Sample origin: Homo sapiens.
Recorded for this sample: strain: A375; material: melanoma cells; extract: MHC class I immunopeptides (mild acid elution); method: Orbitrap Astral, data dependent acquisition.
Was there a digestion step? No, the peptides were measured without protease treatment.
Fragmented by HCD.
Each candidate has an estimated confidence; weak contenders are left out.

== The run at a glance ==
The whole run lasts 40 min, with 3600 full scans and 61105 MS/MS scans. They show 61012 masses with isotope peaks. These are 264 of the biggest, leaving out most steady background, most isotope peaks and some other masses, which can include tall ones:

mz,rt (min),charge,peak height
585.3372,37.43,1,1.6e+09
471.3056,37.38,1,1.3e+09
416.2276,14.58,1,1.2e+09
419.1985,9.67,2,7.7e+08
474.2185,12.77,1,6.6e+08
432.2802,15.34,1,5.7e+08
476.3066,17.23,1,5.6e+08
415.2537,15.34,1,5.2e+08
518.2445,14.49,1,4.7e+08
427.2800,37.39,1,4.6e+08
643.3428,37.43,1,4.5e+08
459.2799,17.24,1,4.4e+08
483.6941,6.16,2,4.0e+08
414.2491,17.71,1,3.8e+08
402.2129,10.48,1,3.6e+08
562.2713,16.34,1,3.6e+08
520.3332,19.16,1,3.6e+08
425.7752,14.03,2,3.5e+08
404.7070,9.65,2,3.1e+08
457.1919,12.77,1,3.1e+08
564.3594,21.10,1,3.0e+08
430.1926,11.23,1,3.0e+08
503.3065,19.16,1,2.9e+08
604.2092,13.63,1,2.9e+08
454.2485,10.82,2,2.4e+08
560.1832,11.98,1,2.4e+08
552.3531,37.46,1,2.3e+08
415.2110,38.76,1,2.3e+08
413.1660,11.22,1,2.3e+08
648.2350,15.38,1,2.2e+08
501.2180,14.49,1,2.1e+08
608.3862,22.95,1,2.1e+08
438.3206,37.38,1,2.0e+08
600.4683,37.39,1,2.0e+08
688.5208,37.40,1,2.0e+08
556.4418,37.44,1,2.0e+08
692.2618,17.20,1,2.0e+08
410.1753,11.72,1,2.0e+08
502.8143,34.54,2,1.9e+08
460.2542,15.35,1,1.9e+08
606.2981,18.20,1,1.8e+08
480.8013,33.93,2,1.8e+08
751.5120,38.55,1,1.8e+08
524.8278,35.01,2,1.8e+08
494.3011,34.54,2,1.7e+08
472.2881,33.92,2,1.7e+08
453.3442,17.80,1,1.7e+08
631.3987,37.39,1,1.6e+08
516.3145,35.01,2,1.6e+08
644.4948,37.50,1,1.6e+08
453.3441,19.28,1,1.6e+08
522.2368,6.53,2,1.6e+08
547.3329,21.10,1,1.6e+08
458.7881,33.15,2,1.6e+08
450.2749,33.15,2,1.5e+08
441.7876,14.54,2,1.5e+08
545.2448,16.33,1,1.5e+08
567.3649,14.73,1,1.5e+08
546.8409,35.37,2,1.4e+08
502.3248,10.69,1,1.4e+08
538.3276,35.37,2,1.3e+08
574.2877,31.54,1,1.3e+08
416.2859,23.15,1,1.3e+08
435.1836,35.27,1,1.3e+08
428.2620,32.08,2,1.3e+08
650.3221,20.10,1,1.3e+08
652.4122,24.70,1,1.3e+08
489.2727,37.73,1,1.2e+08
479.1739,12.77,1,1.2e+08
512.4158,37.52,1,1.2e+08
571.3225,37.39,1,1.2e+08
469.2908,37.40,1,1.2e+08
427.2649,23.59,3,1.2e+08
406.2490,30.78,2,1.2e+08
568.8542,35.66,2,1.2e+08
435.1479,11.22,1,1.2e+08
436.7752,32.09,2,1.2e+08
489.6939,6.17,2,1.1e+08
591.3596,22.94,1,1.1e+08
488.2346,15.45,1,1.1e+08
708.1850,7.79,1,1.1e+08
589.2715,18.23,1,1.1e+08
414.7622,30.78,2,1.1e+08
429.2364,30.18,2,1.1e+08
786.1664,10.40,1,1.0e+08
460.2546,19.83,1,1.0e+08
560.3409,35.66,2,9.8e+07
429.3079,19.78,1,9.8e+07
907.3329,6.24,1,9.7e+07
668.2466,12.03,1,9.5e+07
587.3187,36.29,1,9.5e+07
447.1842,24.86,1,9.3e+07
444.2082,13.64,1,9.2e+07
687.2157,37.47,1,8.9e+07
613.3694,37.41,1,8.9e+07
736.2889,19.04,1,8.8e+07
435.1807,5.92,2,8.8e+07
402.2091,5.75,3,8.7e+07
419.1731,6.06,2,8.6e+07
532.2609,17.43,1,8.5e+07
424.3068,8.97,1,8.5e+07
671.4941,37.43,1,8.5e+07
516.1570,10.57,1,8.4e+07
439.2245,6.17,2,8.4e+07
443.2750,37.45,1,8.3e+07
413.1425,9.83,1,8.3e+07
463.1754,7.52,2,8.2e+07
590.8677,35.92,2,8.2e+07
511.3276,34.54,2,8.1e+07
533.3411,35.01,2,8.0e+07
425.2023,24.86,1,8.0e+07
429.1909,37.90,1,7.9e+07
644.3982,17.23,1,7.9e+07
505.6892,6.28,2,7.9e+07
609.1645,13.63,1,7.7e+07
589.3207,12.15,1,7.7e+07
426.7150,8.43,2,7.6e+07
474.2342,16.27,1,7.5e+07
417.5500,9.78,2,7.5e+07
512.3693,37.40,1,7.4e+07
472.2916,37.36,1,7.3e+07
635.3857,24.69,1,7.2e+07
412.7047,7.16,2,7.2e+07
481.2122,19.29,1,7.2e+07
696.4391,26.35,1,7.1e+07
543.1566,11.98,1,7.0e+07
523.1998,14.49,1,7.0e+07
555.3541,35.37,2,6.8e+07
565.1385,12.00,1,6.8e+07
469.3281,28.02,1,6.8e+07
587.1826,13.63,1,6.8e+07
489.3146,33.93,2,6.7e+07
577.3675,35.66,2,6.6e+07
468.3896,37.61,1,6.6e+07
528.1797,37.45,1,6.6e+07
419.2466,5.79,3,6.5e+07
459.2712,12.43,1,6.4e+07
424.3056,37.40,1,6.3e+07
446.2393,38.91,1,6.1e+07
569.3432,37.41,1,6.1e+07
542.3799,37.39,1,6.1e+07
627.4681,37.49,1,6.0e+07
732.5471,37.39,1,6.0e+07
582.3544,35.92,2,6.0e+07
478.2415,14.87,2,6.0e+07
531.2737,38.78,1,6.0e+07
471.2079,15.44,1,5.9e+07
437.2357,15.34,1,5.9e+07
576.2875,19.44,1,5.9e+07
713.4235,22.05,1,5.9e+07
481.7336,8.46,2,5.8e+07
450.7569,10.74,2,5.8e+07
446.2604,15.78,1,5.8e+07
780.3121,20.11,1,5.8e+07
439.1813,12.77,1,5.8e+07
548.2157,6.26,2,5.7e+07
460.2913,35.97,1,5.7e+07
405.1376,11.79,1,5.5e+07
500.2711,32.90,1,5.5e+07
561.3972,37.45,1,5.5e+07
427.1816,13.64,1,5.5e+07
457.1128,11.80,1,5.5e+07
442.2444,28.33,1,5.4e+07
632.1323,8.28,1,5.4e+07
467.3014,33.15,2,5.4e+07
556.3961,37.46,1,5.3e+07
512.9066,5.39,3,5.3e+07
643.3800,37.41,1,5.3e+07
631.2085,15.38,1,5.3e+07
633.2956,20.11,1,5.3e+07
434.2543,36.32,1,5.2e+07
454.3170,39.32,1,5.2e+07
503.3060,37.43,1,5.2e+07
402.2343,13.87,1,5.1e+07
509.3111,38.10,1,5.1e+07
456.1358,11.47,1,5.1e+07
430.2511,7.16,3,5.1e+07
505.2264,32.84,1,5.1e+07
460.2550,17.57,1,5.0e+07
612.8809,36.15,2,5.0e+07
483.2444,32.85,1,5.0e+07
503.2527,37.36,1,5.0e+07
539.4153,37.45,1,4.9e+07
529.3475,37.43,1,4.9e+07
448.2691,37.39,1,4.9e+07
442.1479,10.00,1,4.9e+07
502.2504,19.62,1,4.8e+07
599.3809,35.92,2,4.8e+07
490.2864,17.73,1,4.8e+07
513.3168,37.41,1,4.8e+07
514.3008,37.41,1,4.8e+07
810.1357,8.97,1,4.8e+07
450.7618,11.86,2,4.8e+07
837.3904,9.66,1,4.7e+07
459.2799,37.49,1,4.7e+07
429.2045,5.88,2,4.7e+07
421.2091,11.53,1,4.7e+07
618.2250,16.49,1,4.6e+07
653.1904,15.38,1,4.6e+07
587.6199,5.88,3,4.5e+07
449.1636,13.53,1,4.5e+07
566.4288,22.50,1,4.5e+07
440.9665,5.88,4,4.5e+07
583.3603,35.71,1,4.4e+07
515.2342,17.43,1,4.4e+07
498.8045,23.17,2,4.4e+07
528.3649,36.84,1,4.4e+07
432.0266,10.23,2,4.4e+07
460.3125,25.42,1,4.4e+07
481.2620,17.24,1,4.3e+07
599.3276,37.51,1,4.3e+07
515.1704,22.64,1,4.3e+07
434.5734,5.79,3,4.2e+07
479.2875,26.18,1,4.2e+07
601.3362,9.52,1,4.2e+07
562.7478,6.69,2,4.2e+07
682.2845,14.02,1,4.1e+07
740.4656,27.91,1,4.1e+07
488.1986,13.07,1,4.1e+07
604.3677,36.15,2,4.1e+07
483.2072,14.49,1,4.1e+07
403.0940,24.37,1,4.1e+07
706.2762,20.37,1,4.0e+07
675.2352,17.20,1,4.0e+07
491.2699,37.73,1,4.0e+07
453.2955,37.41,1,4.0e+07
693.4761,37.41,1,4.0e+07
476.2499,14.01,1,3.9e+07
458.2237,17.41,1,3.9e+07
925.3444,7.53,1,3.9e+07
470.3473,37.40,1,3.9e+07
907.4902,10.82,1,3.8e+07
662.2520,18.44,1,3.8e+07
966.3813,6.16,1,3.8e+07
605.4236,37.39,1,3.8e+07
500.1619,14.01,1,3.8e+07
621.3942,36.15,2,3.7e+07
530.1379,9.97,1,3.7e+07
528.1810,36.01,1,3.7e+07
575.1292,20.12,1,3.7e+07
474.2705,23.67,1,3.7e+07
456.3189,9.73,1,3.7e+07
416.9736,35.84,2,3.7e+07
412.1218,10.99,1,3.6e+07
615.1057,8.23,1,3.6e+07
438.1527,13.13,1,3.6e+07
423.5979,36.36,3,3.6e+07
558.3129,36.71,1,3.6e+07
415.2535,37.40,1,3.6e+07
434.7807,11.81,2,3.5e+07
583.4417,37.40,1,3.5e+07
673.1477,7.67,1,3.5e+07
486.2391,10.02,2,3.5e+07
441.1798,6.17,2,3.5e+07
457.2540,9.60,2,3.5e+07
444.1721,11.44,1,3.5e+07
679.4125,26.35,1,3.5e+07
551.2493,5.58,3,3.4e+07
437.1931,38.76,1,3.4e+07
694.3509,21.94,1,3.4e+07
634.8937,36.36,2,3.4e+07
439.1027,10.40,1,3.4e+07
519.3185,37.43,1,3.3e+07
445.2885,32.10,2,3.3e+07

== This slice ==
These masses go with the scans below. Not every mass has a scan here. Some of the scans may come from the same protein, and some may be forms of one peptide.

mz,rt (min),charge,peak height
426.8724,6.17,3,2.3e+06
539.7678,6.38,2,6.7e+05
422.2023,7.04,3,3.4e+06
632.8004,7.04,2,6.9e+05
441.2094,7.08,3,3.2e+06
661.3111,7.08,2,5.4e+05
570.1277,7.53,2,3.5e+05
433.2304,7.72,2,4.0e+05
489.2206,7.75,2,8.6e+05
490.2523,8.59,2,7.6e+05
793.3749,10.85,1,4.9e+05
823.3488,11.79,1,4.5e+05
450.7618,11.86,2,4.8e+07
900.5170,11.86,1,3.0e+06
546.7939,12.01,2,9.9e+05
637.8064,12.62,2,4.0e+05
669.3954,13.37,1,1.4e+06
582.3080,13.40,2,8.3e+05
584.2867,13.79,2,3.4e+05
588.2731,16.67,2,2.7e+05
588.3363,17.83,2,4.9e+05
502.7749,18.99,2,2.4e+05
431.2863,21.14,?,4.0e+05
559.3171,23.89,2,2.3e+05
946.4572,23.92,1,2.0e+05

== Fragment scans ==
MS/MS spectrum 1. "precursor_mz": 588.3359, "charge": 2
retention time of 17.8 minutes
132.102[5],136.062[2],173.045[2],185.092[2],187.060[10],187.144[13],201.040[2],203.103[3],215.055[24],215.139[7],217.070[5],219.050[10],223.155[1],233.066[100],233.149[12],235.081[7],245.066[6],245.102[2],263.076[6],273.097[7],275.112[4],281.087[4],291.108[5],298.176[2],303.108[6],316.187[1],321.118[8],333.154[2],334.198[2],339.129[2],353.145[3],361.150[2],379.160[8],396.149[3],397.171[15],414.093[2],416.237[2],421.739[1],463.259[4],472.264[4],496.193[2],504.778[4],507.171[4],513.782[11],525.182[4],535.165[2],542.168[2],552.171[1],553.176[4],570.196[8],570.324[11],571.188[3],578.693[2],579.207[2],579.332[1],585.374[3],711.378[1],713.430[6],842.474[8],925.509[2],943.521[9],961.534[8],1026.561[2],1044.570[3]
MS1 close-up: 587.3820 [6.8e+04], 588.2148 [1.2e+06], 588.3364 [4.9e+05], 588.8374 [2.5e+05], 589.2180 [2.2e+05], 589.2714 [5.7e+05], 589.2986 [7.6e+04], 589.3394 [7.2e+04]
Interpreted peaks: 132.102 -> y1 | 233.149 -> y2 | 334.198 -> y3 | 961.534 -> y8 | 215.139 -> b2 | 316.187 -> b3 | 585.374 -> b5 | 713.430 -> b6 | 842.474 -> b7 | 421.739 -> b7²⁺ | 943.521 -> b8 | 472.264 -> b8²⁺ | 1044.570 -> b9 | 298.176 -> b3-H2O | 925.509 -> b8-H2O | 463.259 -> b8-H2O²⁺ | 1026.561 -> b9-H2O | 513.782 -> b9-H2O²⁺ | 187.144 -> a2 | 579.332 -> prec-H2O²⁺
Call: TITRLQETTL
Match confidence: firm, 99%
Source protein: Lysosomal alpha-mannosidase (MAN2B1, O00754)

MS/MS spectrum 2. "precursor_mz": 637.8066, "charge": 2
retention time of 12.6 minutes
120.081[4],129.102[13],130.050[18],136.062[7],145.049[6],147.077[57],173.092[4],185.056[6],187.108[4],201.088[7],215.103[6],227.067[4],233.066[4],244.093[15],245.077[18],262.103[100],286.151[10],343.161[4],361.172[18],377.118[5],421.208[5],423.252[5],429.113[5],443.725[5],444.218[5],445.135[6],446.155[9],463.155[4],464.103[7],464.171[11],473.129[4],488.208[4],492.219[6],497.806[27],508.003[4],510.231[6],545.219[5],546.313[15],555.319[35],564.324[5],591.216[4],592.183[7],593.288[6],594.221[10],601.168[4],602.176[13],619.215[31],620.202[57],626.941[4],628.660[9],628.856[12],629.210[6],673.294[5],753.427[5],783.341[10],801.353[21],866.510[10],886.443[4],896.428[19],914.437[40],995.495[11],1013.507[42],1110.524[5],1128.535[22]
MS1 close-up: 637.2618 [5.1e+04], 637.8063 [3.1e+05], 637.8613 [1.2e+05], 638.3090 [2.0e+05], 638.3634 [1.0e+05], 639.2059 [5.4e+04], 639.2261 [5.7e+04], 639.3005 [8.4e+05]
Interpreted peaks: 147.077 -> y1 | 262.103 -> y2 | 361.172 -> y3 | 201.088 -> b2 | 510.231 -> b5 | 673.294 -> b6 | 801.353 -> b8 | 914.437 -> b9 | 1013.507 -> b10 | 1128.535 -> b11 | 130.050 -> y1-NH3 | 244.093 -> y2-H2O | 245.077 -> y2-NH3 | 343.161 -> y3-H2O | 492.219 -> b5-H2O | 783.341 -> b8-H2O | 896.428 -> b9-H2O | 995.495 -> b10-H2O | 1110.524 -> b11-H2O | 173.092 -> a2 | 886.443 -> a9 | 187.108 -> internal VD-CO | 215.103 -> internal VD
Call: EAATHYGAIVDQ
Match confidence: firm, 99%
Source protein: Lysosomal alpha-mannosidase (MAN2B1, O00754)

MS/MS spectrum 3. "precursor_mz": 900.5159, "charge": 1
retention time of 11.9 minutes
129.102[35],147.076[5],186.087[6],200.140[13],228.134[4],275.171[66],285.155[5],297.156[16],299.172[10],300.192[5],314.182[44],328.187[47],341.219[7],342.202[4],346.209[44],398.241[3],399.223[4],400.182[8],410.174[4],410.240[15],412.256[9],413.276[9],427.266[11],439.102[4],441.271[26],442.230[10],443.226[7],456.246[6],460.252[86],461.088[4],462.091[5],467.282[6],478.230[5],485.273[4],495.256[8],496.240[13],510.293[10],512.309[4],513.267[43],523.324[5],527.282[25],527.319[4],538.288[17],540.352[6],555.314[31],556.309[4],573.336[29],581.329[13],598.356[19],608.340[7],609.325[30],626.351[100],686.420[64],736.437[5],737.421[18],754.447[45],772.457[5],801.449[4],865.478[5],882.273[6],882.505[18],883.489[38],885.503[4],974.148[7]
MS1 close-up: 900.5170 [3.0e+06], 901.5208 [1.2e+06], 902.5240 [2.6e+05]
Interpreted peaks: 147.076 -> y1 | 275.171 -> y2 | 346.209 -> y3 | 460.252 -> y4 | 573.336 -> y5 | 686.420 -> y6 | 801.449 -> y7 | 328.187 -> b3 | 441.271 -> b4 | 555.314 -> b5 | 626.351 -> b6 | 754.447 -> b7 | 443.226 -> y4-NH3 | 556.309 -> y5-NH3 | 538.288 -> b5-NH3 | 608.340 -> b6-H2O | 609.325 -> b6-NH3 | 736.437 -> b7-H2O | 737.421 -> b7-NH3 | 300.192 -> a3 | 413.276 -> a4 | 527.319 -> a5 | 598.356 -> a6 | 882.505 -> prec-H2O | 883.489 -> prec-NH3 | 186.087 -> internal NA | 200.140 -> internal AK | 228.134 -> internal IN | 299.172 -> internal INA | 314.182 -> internal NAK | 341.219 -> internal IIN | 342.202 -> internal DII | 412.256 -> internal IINA | 427.266 -> internal INAK | 456.246 -> internal DIIN
Call: VDIINAKQ
Match confidence: firm, 99%
Source protein: Triosephosphate isomerase (TPI1, P60174)

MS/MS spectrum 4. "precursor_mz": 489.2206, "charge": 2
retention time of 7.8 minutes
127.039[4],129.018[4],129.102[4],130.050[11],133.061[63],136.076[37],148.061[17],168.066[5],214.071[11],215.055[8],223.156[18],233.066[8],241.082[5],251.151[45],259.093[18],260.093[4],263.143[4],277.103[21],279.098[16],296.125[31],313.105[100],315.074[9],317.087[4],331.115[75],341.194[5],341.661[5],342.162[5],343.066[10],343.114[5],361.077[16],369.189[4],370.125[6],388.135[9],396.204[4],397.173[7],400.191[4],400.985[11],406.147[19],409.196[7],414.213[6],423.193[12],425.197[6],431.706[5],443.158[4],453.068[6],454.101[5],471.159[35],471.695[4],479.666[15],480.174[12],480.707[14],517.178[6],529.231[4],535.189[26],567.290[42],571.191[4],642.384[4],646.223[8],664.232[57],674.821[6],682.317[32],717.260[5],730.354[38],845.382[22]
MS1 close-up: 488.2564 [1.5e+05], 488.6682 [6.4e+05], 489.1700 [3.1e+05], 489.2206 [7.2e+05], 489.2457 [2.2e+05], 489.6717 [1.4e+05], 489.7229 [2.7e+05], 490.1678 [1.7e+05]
Interpreted peaks: 133.061 -> y1 | 296.125 -> y2 | 431.706 -> y7²⁺ | 369.189 -> b3 | 682.317 -> b6 | 341.661 -> b6²⁺ | 845.382 -> b7 | 423.193 -> b7²⁺ | 279.098 -> y2-NH3 | 341.194 -> a3 | 480.707 -> prec-NH3²⁺ | 567.290 -> internal PRSPE | 730.354 -> internal PRSPEY | 136.076 -> imm Y
Call: DPRSPEYN
Match confidence: firm, 98%
Source protein: Lysosomal alpha-mannosidase (MAN2B1, O00754)

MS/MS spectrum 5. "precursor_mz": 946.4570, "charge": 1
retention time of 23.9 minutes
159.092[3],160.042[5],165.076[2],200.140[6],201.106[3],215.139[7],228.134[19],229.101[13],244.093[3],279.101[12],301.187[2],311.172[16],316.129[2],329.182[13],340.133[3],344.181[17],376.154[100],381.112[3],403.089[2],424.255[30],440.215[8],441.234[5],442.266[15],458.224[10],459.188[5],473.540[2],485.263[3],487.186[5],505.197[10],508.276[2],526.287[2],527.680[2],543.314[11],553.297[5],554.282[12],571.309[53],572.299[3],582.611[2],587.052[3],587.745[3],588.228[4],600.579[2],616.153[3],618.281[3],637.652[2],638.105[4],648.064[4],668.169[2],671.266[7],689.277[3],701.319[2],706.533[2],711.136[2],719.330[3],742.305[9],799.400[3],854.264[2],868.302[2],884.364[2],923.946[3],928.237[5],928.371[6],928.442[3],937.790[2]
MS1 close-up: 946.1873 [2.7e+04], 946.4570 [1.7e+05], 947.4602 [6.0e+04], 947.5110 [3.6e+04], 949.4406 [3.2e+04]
Interpreted peaks: 279.101 -> y2 | 376.154 -> y3 | 505.197 -> y4 | 618.281 -> y5 | 719.330 -> y6 | 228.134 -> b2 | 329.182 -> b3 | 442.266 -> b4 | 571.309 -> b5 | 799.400 -> b7 | 487.186 -> y4-H2O | 701.319 -> y6-H2O | 424.255 -> b4-H2O | 553.297 -> b5-H2O | 554.282 -> b5-NH3 | 200.140 -> a2 | 301.187 -> a3 | 543.314 -> a5 | 928.442 -> prec-H2O | 201.106 -> internal PM-CO | 215.139 -> internal IT | 229.101 -> internal PM | 344.181 -> internal TLE | 441.234 -> internal TLEP
Call: NITLEPME
Match confidence: firm, 99%
Source protein: Lysosomal alpha-mannosidase (MAN2B1, O00754)

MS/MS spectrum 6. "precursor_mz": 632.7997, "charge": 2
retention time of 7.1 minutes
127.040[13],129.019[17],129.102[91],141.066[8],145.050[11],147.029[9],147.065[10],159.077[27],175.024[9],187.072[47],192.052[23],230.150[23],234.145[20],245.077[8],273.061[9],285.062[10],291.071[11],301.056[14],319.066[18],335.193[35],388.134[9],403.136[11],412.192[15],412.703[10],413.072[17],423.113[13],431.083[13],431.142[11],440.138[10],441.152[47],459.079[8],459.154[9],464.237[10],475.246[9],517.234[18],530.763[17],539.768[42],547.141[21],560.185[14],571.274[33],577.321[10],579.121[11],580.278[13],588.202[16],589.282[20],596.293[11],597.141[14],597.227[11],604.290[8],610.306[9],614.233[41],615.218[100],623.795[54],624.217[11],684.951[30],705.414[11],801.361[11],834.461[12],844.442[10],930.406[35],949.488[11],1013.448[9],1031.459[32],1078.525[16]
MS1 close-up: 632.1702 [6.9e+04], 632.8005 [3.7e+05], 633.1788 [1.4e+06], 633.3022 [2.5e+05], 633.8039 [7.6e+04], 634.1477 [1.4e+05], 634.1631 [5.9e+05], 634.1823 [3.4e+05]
Interpreted peaks: 234.145 -> y2 | 335.193 -> y3 | 464.237 -> y4 | 577.321 -> y5 | 705.414 -> y6 | 834.461 -> y7 | 949.488 -> y8 | 475.246 -> y8²⁺ | 1078.525 -> y9 | 539.768 -> y9²⁺ | 604.290 -> y10²⁺ | 187.072 -> b2 | 431.142 -> b4 | 560.185 -> b5 | 801.361 -> b7 | 930.406 -> b8 | 1031.459 -> b9 | 580.278 -> b10²⁺ | 530.763 -> y9-H2O²⁺ | 1013.448 -> b9-H2O | 571.274 -> b10-H2O²⁺ | 159.077 -> a2 | 623.795 -> prec-H2O²⁺
Call: GEEDEKLETKS
Match confidence: firm, 99%
Source protein: Transmembrane protein 65 (TMEM65, Q6PI78)

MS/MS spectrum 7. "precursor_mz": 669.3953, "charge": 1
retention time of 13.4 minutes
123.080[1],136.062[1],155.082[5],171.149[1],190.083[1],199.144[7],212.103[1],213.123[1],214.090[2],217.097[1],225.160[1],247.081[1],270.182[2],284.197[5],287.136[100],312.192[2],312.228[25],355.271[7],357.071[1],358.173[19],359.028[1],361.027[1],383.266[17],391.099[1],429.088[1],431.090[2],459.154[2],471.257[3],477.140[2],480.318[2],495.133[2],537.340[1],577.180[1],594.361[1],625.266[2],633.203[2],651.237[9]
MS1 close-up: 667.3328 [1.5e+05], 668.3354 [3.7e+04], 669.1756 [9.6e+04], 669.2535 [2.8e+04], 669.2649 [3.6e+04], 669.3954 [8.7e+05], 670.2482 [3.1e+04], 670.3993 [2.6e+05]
Interpreted peaks: 190.083 -> y3 | 287.136 -> y4 | 358.173 -> y5 | 471.257 -> y6 | 199.144 -> b2 | 312.228 -> b3 | 383.266 -> b4 | 480.318 -> b5 | 537.340 -> b6 | 594.361 -> b7 | 171.149 -> a2 | 355.271 -> a4 | 155.082 -> internal PG | 212.103 -> internal PGG | 284.197 -> internal VLA
Call: VVLAPGGG
Match confidence: firm, 99%
Source protein: Lysosomal alpha-mannosidase (MAN2B1, O00754)

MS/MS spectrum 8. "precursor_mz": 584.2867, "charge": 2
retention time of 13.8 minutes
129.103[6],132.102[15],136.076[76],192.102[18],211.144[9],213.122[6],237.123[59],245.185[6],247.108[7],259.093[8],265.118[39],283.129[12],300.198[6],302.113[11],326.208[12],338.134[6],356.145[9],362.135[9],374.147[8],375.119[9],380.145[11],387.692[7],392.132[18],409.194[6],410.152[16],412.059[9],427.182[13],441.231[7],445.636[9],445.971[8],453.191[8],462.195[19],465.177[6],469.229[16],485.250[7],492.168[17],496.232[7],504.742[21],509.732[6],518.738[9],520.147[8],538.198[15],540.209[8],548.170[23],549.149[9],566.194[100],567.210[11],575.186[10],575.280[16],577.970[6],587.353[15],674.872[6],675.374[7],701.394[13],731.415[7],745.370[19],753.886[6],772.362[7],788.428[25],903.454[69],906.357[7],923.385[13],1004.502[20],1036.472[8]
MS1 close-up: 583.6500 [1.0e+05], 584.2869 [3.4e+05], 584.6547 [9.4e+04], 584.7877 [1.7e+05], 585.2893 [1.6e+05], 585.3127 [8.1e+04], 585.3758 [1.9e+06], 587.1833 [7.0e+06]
Interpreted peaks: 132.102 -> y1 | 245.185 -> y2 | 587.353 -> y5 | 701.394 -> y6 | 788.428 -> y7 | 903.454 -> y8 | 1004.502 -> y9 | 265.118 -> b2 | 380.145 -> b3 | 923.385 -> b8 | 462.195 -> b8²⁺ | 1036.472 -> b9 | 518.738 -> b9²⁺ | 247.108 -> b2-H2O | 362.135 -> b3-H2O | 906.357 -> b8-NH3 | 453.191 -> b8-H2O²⁺ | 509.732 -> b9-H2O²⁺ | 237.123 -> a2 | 575.280 -> prec-H2O²⁺ | 136.076 -> imm Y
Call: YTDSNGREIL
Match confidence: firm, 99%
Source protein: Lysosomal alpha-mannosidase (MAN2B1, O00754)

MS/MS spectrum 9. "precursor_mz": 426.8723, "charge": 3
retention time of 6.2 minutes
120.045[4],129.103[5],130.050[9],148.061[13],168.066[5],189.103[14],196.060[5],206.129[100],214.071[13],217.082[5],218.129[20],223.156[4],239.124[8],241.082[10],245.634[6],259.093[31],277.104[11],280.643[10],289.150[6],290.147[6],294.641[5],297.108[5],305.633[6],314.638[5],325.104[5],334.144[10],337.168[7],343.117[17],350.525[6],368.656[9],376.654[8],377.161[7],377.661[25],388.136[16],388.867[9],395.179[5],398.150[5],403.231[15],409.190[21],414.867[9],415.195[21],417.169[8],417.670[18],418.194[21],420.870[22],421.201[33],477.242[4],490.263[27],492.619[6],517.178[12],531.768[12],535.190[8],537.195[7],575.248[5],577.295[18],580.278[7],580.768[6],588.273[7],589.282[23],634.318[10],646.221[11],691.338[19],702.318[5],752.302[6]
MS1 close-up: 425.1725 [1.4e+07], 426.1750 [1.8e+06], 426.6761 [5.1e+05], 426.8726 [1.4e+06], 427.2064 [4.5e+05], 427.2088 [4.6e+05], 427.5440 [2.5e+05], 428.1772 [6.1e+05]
Interpreted peaks: 290.147 -> y2 | 403.231 -> y3 | 490.263 -> y4 | 245.634 -> y4²⁺ | 577.295 -> y5 | 289.150 -> y5²⁺ | 634.318 -> y6 | 691.338 -> y7 | 531.768 -> y10²⁺ | 589.282 -> y11²⁺ | 217.082 -> b2 | 588.273 -> b5 | 294.641 -> b5²⁺ | 702.318 -> b7 | 395.179 -> b8²⁺ | 337.168 -> y7-H2O²⁺ | 580.278 -> y11-H2O²⁺ | 580.768 -> y11-NH3²⁺ | 314.638 -> b6-NH3²⁺ | 420.870 -> prec-H2O³⁺ | 421.201 -> prec-NH3³⁺
Call: TDRSQGGSSLRD
Match confidence: firm, 99%
Source protein: Lysosomal alpha-mannosidase (MAN2B1, O00754)

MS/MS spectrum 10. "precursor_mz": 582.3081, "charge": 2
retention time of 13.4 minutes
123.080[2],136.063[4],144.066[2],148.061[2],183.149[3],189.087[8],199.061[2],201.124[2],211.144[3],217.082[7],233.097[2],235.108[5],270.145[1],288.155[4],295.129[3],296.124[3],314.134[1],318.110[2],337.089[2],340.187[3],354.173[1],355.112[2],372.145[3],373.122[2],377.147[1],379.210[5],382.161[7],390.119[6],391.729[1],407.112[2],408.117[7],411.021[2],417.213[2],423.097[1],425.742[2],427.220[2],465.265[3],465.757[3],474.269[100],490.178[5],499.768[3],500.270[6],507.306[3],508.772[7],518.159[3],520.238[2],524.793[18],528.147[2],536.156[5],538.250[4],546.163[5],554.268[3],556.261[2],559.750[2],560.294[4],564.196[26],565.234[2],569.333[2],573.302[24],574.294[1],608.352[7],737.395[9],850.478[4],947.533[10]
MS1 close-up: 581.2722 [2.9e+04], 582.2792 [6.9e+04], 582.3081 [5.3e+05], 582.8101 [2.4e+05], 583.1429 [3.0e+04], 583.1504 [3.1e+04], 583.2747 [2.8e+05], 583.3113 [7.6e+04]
Interpreted peaks: 379.210 -> y3 | 507.306 -> y4 | 608.352 -> y5 | 737.395 -> y6 | 850.478 -> y7 | 425.742 -> y7²⁺ | 947.533 -> y8 | 474.269 -> y8²⁺ | 524.793 -> y9²⁺ | 217.082 -> b2 | 314.134 -> b3 | 427.220 -> b4 | 556.261 -> b5 | 499.768 -> b9²⁺ | 465.265 -> y8-H2O²⁺ | 465.757 -> y8-NH3²⁺ | 296.124 -> b3-H2O | 538.250 -> b5-H2O | 189.087 -> a2 | 573.302 -> prec-H2O²⁺ | 183.149 -> internal PL-CO | 211.144 -> internal PL | 340.187 -> internal PLE | 569.333 -> internal PLETK
Call: DTPLETKGRF
Match confidence: firm, 99%
Source protein: Lysosomal alpha-mannosidase (MAN2B1, O00754)

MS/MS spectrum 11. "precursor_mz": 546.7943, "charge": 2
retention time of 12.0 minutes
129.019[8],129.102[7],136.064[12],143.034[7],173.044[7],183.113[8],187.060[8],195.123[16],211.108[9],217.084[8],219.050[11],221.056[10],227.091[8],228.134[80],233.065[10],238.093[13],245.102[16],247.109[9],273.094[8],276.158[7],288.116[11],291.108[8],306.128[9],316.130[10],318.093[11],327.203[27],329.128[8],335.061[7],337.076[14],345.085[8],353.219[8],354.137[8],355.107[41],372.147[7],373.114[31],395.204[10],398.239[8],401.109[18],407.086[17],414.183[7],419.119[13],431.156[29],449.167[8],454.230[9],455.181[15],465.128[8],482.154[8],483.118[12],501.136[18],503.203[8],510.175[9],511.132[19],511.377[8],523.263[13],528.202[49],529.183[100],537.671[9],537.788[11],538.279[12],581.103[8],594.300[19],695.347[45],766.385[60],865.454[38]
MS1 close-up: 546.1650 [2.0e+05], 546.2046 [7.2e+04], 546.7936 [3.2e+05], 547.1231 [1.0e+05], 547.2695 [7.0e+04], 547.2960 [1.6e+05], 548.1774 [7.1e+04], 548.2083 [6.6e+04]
Interpreted peaks: 395.204 -> y3 | 523.263 -> y4 | 594.300 -> y5 | 695.347 -> y6 | 766.385 -> y7 | 865.454 -> y8 | 228.134 -> b2 | 327.203 -> b3 | 398.239 -> b4 | 211.108 -> b2-NH3 | 537.788 -> prec-H2O²⁺ | 538.279 -> prec-NH3²⁺
Call: LNVATAQGRY
Match confidence: firm, 98%
Source protein: Lysosomal alpha-mannosidase (MAN2B1, O00754)

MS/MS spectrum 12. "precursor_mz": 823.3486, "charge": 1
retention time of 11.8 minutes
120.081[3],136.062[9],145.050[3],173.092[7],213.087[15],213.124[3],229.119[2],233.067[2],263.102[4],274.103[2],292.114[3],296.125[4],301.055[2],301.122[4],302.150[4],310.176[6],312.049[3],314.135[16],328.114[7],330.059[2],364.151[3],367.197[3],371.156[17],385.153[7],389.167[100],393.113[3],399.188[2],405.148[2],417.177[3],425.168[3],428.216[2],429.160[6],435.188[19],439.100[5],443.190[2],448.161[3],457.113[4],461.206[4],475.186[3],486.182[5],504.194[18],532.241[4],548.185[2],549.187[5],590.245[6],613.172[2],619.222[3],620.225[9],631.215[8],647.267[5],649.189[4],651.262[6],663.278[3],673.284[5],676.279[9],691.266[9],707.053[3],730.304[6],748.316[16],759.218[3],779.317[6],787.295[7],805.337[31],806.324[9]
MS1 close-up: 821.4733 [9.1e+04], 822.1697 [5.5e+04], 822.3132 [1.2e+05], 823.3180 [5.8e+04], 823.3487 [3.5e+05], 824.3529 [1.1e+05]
Interpreted peaks: 292.114 -> y3 | 389.167 -> y4 | 504.194 -> y5 | 651.262 -> y6 | 173.092 -> b2 | 435.188 -> b4 | 532.241 -> b5 | 647.267 -> b6 | 748.316 -> b7 | 274.103 -> y3-H2O | 371.156 -> y4-H2O | 486.182 -> y5-H2O | 417.177 -> b4-H2O | 730.304 -> b7-H2O | 805.337 -> prec-H2O | 806.324 -> prec-NH3 | 213.087 -> internal DP | 263.102 -> internal FD | 296.125 -> internal PDT-H2O | 314.135 -> internal PDT | 328.114 -> internal DPD | 364.151 -> internal TFD | 429.160 -> internal DPDT | 461.206 -> internal TFDP | 475.186 -> internal FDPD | 120.081 -> imm F
Call: ATFDPDTG
Match confidence: firm, 99%
Source protein: Lysosomal alpha-mannosidase (MAN2B1, O00754)

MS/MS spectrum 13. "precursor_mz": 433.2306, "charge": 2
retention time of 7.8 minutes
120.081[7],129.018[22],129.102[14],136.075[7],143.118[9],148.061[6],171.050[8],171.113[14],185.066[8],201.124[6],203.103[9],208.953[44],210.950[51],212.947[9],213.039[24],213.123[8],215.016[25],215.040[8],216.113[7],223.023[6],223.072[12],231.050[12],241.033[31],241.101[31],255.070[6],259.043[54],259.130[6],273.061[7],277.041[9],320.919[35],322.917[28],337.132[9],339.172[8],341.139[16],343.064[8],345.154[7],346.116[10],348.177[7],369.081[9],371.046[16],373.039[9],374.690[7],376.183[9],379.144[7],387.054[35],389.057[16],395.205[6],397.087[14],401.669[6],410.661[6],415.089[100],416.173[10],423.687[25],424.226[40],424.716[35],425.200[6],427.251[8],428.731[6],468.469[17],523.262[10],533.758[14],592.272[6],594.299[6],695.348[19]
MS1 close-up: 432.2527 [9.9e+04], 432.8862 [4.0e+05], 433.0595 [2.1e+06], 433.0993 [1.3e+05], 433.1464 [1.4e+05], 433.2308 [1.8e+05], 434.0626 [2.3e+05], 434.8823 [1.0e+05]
Relative to scan 11, this peptide measures about 227.13 Da lighter. Shared peaks include scan 11's y3, y4, y5 and y6. Moved by the same mass: scan 11's b4 to 171.113 (b2 here).
Interpreted peaks: 395.205 -> y3 | 523.262 -> y4 | 594.299 -> y5 | 695.348 -> y6 | 348.177 -> y6²⁺ | 171.113 -> b2 | 339.172 -> y6-H2O²⁺ | 374.690 -> y7-H2O²⁺ | 143.118 -> a2 | 424.226 -> prec-H2O²⁺ | 424.716 -> prec-NH3²⁺ | 136.075 -> imm Y
Call: VATAQGRY
Match confidence: fair, 80%
Alternative assignments: something else (speculative, 20%)
Source protein: Lysosomal alpha-mannosidase (MAN2B1, O00754), if the peptide is right

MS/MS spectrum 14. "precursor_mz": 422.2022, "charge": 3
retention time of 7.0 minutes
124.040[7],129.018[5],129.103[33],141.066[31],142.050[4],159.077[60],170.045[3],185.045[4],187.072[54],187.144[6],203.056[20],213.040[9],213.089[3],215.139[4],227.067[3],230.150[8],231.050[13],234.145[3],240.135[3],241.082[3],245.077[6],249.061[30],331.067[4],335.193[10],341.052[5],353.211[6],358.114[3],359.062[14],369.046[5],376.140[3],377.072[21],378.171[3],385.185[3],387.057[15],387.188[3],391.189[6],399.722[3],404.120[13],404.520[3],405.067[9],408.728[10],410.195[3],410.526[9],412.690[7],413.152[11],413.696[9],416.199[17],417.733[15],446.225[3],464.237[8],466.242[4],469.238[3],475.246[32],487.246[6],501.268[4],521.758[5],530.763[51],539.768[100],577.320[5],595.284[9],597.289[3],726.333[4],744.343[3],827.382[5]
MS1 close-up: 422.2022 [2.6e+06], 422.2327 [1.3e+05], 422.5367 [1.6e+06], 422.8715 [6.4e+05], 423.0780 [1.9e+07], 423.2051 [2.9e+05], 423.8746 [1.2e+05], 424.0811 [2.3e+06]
Same neutral mass as scan 6, in a different charge state and at about the same time. Shared peaks include that scan's b2, y2, y3, y4, y5, y8²⁺ and y9²⁺.
Interpreted peaks: 234.145 -> y2 | 335.193 -> y3 | 464.237 -> y4 | 577.320 -> y5 | 353.211 -> y6²⁺ | 417.733 -> y7²⁺ | 475.246 -> y8²⁺ | 539.768 -> y9²⁺ | 187.072 -> b2 | 446.225 -> y4-H2O | 408.728 -> y7-H2O²⁺ | 466.242 -> y8-H2O²⁺ | 530.763 -> y9-H2O²⁺ | 595.284 -> y10-H2O²⁺ | 159.077 -> a2 | 416.199 -> prec-H2O³⁺ | 227.067 -> internal ED-H2O | 230.150 -> internal TK | 245.077 -> internal ED
Call: GEEDEKLETKS
Match confidence: firm, 99%
Source protein: Transmembrane protein 65 (TMEM65, Q6PI78)

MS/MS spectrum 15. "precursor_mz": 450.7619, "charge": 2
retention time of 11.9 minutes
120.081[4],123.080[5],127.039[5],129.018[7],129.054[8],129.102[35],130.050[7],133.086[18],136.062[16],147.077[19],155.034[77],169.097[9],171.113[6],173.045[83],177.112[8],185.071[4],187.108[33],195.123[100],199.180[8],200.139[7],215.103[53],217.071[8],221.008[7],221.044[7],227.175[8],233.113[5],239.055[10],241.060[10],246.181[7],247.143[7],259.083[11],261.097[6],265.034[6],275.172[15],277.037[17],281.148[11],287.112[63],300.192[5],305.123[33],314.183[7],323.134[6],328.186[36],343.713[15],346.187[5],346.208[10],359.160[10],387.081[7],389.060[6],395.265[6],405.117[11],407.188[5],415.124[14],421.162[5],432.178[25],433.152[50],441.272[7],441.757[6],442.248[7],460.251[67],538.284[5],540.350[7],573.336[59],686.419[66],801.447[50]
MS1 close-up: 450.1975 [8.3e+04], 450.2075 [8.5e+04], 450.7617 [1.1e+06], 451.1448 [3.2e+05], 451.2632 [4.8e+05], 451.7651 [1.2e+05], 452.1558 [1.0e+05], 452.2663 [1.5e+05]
Same neutral mass as scan 3, in a different charge state and at about the same time. Shared peaks include that scan's b4, y1, y2, y3, y4, y5, y6 and y7.
Interpreted peaks: 147.077 -> y1 | 275.172 -> y2 | 346.208 -> y3 | 460.251 -> y4 | 573.336 -> y5 | 686.419 -> y6 | 343.713 -> y6²⁺ | 801.447 -> y7 | 215.103 -> b2 | 328.186 -> b3 | 441.272 -> b4 | 130.050 -> y1-NH3 | 538.284 -> b5-NH3 | 187.108 -> a2 | 300.192 -> a3 | 441.757 -> prec-H2O²⁺ | 442.248 -> prec-NH3²⁺ | 314.183 -> internal NAK
Call: VDIINAKQ
Match confidence: firm, 99%
Source protein: Triosephosphate isomerase (TPI1, P60174)

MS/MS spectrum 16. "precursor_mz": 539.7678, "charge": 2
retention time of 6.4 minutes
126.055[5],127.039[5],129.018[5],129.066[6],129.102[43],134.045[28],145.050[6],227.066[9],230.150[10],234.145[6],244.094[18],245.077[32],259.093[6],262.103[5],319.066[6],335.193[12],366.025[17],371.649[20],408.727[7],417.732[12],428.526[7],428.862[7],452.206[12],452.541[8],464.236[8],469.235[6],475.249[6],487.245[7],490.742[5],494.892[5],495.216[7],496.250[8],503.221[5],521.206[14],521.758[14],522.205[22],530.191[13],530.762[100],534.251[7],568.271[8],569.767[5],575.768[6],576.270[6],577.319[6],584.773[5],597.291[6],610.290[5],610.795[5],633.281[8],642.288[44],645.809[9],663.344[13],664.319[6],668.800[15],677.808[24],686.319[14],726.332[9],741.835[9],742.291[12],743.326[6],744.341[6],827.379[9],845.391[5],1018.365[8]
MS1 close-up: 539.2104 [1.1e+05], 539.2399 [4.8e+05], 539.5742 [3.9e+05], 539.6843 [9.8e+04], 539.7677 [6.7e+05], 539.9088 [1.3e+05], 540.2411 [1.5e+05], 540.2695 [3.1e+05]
Compared with scan 14, the neutral mass is about 186.06 Da lighter. Shared peaks include that scan's y2, y3, y4, y5, y7²⁺ and y8²⁺.
Interpreted peaks: 234.145 -> y2 | 335.193 -> y3 | 464.236 -> y4 | 577.319 -> y5 | 417.732 -> y7²⁺ | 475.249 -> y8²⁺ | 245.077 -> b2 | 744.341 -> b6 | 845.391 -> b7 | 487.245 -> b8²⁺ | 408.727 -> y7-H2O²⁺ | 227.066 -> b2-H2O | 597.291 -> b5-H2O | 726.332 -> b6-H2O | 827.379 -> b7-H2O | 530.762 -> prec-H2O²⁺
Call: EDEKLETKS
Match confidence: firm, 99%
Source protein: Transmembrane protein 65 (TMEM65, Q6PI78)

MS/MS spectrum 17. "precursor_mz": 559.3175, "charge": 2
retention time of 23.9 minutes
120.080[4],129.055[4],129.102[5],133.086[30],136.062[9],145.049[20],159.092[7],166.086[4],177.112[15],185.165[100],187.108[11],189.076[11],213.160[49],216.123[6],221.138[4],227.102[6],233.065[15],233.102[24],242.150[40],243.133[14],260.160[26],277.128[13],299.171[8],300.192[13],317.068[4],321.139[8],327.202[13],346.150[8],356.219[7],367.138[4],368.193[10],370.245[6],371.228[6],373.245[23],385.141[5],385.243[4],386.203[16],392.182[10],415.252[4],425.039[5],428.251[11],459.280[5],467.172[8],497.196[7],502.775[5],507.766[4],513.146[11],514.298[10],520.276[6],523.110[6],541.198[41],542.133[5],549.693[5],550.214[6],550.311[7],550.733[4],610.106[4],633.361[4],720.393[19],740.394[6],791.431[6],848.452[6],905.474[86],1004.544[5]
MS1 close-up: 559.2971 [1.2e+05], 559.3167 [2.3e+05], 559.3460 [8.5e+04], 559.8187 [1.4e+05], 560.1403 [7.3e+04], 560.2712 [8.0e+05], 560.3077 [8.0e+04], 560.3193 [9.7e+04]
Interpreted peaks: 166.086 -> y1 | 392.182 -> y3 | 520.276 -> y4 | 633.361 -> y5 | 720.393 -> y6 | 791.431 -> y7 | 848.452 -> y8 | 905.474 -> y9 | 1004.544 -> y10 | 502.775 -> y10²⁺ | 213.160 -> b2 | 327.202 -> b4 | 185.165 -> a2 | 550.311 -> prec-H2O²⁺ | 120.080 -> imm F
Call: LVGGASLKPEF
Match confidence: firm, 99%
Source protein: Triosephosphate isomerase (TPI1, P60174)

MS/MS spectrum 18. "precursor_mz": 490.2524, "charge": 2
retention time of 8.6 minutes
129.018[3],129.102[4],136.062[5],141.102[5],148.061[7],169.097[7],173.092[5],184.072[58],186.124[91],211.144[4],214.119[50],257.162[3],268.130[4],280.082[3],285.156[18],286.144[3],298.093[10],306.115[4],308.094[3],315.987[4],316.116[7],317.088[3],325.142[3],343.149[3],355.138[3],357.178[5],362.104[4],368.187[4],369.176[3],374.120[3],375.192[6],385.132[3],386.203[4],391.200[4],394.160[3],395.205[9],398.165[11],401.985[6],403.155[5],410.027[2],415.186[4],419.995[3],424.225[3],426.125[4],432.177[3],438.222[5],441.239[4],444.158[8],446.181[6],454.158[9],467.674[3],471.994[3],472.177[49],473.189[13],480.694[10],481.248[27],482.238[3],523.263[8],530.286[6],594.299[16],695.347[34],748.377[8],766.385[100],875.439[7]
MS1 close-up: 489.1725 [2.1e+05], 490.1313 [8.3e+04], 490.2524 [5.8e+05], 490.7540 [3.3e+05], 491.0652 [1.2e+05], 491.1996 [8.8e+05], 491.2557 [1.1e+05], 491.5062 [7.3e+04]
Against scan 11, the neutral mass is about 113.08 Da lighter. The peaks in common include that scan's y3, y4, y5, y6 and y7. Moved by the same mass: that scan's b3 to 214.119 (b2 here), b4 to 285.156 (b3 here).
Interpreted peaks: 395.205 -> y3 | 523.263 -> y4 | 594.299 -> y5 | 695.347 -> y6 | 766.385 -> y7 | 214.119 -> b2 | 285.156 -> b3 | 386.203 -> b4 | 748.377 -> y7-H2O | 424.225 -> y8-H2O²⁺ | 268.130 -> b3-NH3 | 369.176 -> b4-NH3 | 391.200 -> b8-NH3²⁺ | 186.124 -> a2 | 257.162 -> a3 | 481.248 -> prec-H2O²⁺ | 173.092 -> internal AT
Call: NVATAQGRY
Match confidence: firm, 99%
Source protein: Lysosomal alpha-mannosidase (MAN2B1, O00754)

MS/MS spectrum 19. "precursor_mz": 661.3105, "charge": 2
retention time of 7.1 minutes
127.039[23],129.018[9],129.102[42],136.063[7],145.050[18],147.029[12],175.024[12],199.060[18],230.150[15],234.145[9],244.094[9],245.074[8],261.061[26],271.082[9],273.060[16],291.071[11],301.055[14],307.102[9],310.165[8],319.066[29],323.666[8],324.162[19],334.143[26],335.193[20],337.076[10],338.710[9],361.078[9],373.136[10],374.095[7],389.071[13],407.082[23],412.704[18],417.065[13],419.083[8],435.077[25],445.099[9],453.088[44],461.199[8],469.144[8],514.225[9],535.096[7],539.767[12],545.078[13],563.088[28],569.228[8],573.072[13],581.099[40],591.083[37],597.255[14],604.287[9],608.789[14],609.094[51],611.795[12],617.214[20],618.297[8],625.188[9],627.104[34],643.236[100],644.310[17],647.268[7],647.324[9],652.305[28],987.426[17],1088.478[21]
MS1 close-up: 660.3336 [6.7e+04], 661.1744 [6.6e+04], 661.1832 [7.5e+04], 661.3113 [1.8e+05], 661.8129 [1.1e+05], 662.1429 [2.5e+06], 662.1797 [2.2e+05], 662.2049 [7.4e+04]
Compared with scan 6, this peptide measures about 57.02 Da heavier. Recurring here: scan 6's y2, y3, y9²⁺ and y10²⁺. Moved by the same mass, divided by the ion's charge: scan 6's b2 to 244.094 (b3 here), b8 to 987.426 (b9 here), b9 to 1088.478 (b10 here), b10²⁺ to 608.789 (b11²⁺ here).
Interpreted peaks: 234.145 -> y2 | 335.193 -> y3 | 539.767 -> y9²⁺ | 604.287 -> y10²⁺ | 244.094 -> b3 | 373.136 -> b4 | 987.426 -> b9 | 1088.478 -> b10 | 608.789 -> b11²⁺ | 652.305 -> prec-H2O²⁺
Call: GGEEDEKLETKS
Match confidence: good, 90%
Source protein: Transmembrane protein 65 (TMEM65, Q6PI78)

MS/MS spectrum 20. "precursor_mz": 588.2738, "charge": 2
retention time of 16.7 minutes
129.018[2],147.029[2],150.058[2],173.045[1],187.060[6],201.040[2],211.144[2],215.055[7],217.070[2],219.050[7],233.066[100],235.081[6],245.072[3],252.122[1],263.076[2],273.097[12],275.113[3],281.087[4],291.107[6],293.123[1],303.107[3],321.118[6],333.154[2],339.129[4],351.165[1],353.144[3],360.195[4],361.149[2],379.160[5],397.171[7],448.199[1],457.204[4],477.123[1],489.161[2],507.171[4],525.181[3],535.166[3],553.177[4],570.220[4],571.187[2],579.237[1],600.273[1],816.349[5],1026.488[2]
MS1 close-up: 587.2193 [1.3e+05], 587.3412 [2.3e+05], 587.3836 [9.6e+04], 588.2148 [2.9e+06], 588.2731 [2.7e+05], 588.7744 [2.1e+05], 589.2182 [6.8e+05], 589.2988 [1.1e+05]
Interpreted peaks: 150.058 -> y1 | 360.195 -> y3 | 600.273 -> b6 | 816.349 -> b8 | 457.204 -> b9²⁺ | 1026.488 -> b10 | 448.199 -> b9-H2O²⁺
Call: DDGRGVSEPLM
Match confidence: fair, 80%
Alternative assignments: something else (speculative, 20%)
Source protein: Lysosomal alpha-mannosidase (MAN2B1, O00754), if the peptide is right

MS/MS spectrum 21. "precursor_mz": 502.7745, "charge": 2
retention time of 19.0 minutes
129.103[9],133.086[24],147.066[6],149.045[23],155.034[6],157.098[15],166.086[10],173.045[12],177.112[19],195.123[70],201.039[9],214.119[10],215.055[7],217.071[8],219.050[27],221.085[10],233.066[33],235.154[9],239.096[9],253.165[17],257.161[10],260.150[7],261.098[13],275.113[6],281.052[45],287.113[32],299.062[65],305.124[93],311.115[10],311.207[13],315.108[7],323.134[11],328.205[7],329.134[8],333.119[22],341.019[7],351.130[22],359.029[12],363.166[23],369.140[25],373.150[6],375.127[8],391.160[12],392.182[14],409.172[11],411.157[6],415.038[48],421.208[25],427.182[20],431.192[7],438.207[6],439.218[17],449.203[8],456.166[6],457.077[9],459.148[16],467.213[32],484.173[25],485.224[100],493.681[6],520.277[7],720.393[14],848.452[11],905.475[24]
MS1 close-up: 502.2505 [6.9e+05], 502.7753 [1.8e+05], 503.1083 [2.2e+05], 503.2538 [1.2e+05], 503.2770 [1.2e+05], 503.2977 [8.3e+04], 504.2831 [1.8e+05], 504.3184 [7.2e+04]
Compared with scan 17, this peptide measures about 113.09 Da lighter. Shared peaks include scan 17's y1, y3, y4, y6, y8 and y9. Shifted by that mass: scan 17's b4 to 214.119 (b3 here).
Interpreted peaks: 166.086 -> y1 | 392.182 -> y3 | 520.277 -> y4 | 720.393 -> y6 | 848.452 -> y8 | 905.475 -> y9 | 157.098 -> b2 | 214.119 -> b3 | 129.103 -> a2
Call: VGGASLKPEF
Match confidence: good, 90%
Source protein: Triosephosphate isomerase (TPI1, P60174)

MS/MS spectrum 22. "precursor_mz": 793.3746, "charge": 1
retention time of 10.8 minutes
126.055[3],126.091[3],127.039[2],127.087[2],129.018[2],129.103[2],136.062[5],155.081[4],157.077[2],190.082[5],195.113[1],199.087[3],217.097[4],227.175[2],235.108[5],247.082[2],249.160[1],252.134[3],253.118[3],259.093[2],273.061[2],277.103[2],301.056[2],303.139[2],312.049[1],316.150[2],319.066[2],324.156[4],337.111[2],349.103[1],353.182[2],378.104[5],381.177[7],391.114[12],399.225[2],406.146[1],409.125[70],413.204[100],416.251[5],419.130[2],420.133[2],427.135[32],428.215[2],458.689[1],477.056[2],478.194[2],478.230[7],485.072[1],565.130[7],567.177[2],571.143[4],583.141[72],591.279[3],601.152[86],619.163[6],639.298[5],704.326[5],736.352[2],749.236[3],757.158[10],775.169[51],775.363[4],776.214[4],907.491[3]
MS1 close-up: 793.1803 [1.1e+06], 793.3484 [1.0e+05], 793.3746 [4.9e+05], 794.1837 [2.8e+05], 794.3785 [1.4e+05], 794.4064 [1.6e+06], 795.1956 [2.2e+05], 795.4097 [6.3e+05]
Interpreted peaks: 316.150 -> y3 | 413.204 -> y4 | 639.298 -> y6 | 736.352 -> y7 | 155.081 -> b2 | 252.134 -> b3 | 381.177 -> b4 | 478.230 -> b5 | 704.326 -> b7 | 127.087 -> a2 | 353.182 -> a4 | 775.363 -> prec-H2O | 324.156 -> internal PPE
Call: GPPEPPEA
Match confidence: good, 95%
Source protein: Pentatricopeptide repeat-containing protein 1, mitochondrial (PTCD1, O75127)

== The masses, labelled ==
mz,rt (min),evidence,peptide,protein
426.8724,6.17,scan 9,TDRSQGGSSLRD,MAN2B1
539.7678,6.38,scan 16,EDEKLETKS,TMEM65
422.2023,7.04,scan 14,GEEDEKLETKS,TMEM65
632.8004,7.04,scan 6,GEEDEKLETKS,TMEM65
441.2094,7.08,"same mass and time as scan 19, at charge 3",GGEEDEKLETKS,TMEM65
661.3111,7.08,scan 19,GGEEDEKLETKS,TMEM65
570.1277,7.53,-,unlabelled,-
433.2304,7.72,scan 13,VATAQGRY (uncertain),"MAN2B1, if the peptide is right"
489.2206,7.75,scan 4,DPRSPEYN,MAN2B1
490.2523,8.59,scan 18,NVATAQGRY,MAN2B1
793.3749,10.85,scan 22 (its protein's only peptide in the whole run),GPPEPPEA,PTCD1 (rests on one peptide)
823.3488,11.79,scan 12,ATFDPDTG,MAN2B1
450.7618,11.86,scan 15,VDIINAKQ,TPI1
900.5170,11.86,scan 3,VDIINAKQ,TPI1
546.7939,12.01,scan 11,LNVATAQGRY,MAN2B1
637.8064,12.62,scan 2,EAATHYGAIVDQ,MAN2B1
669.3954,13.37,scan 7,VVLAPGGG,MAN2B1
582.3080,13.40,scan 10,DTPLETKGRF,MAN2B1
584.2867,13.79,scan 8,YTDSNGREIL,MAN2B1
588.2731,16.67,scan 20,DDGRGVSEPLM (uncertain),"MAN2B1, if the peptide is right"
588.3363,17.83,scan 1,TITRLQETTL,MAN2B1
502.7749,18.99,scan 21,VGGASLKPEF,TPI1
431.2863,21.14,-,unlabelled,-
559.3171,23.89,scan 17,LVGGASLKPEF,TPI1
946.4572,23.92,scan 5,NITLEPME,MAN2B1

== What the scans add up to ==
- Scans 1, 2, 4, 5, 7, 8, 9, 10, 11, 12 and 18: 11 peptides of Lysosomal alpha-mannosidase (MAN2B1, O00754). These scans cover residues 160-171, 281-288, 297-306, 614-621, 734-753, 795-806, 869-876, 947-956 and 989-996 of its 1011 residues. Scans 13 and 20 may belong here too.
- Scans 3, 15, 17 and 21: 3 peptides of Triosephosphate isomerase (TPI1, P60174). These scans cover residues 231-249 of its 249 residues.
- Scans 6, 14, 16 and 19: 3 peptides of Transmembrane protein 65 (TMEM65, Q6PI78). These scans cover residues 229-240 of its 240 residues.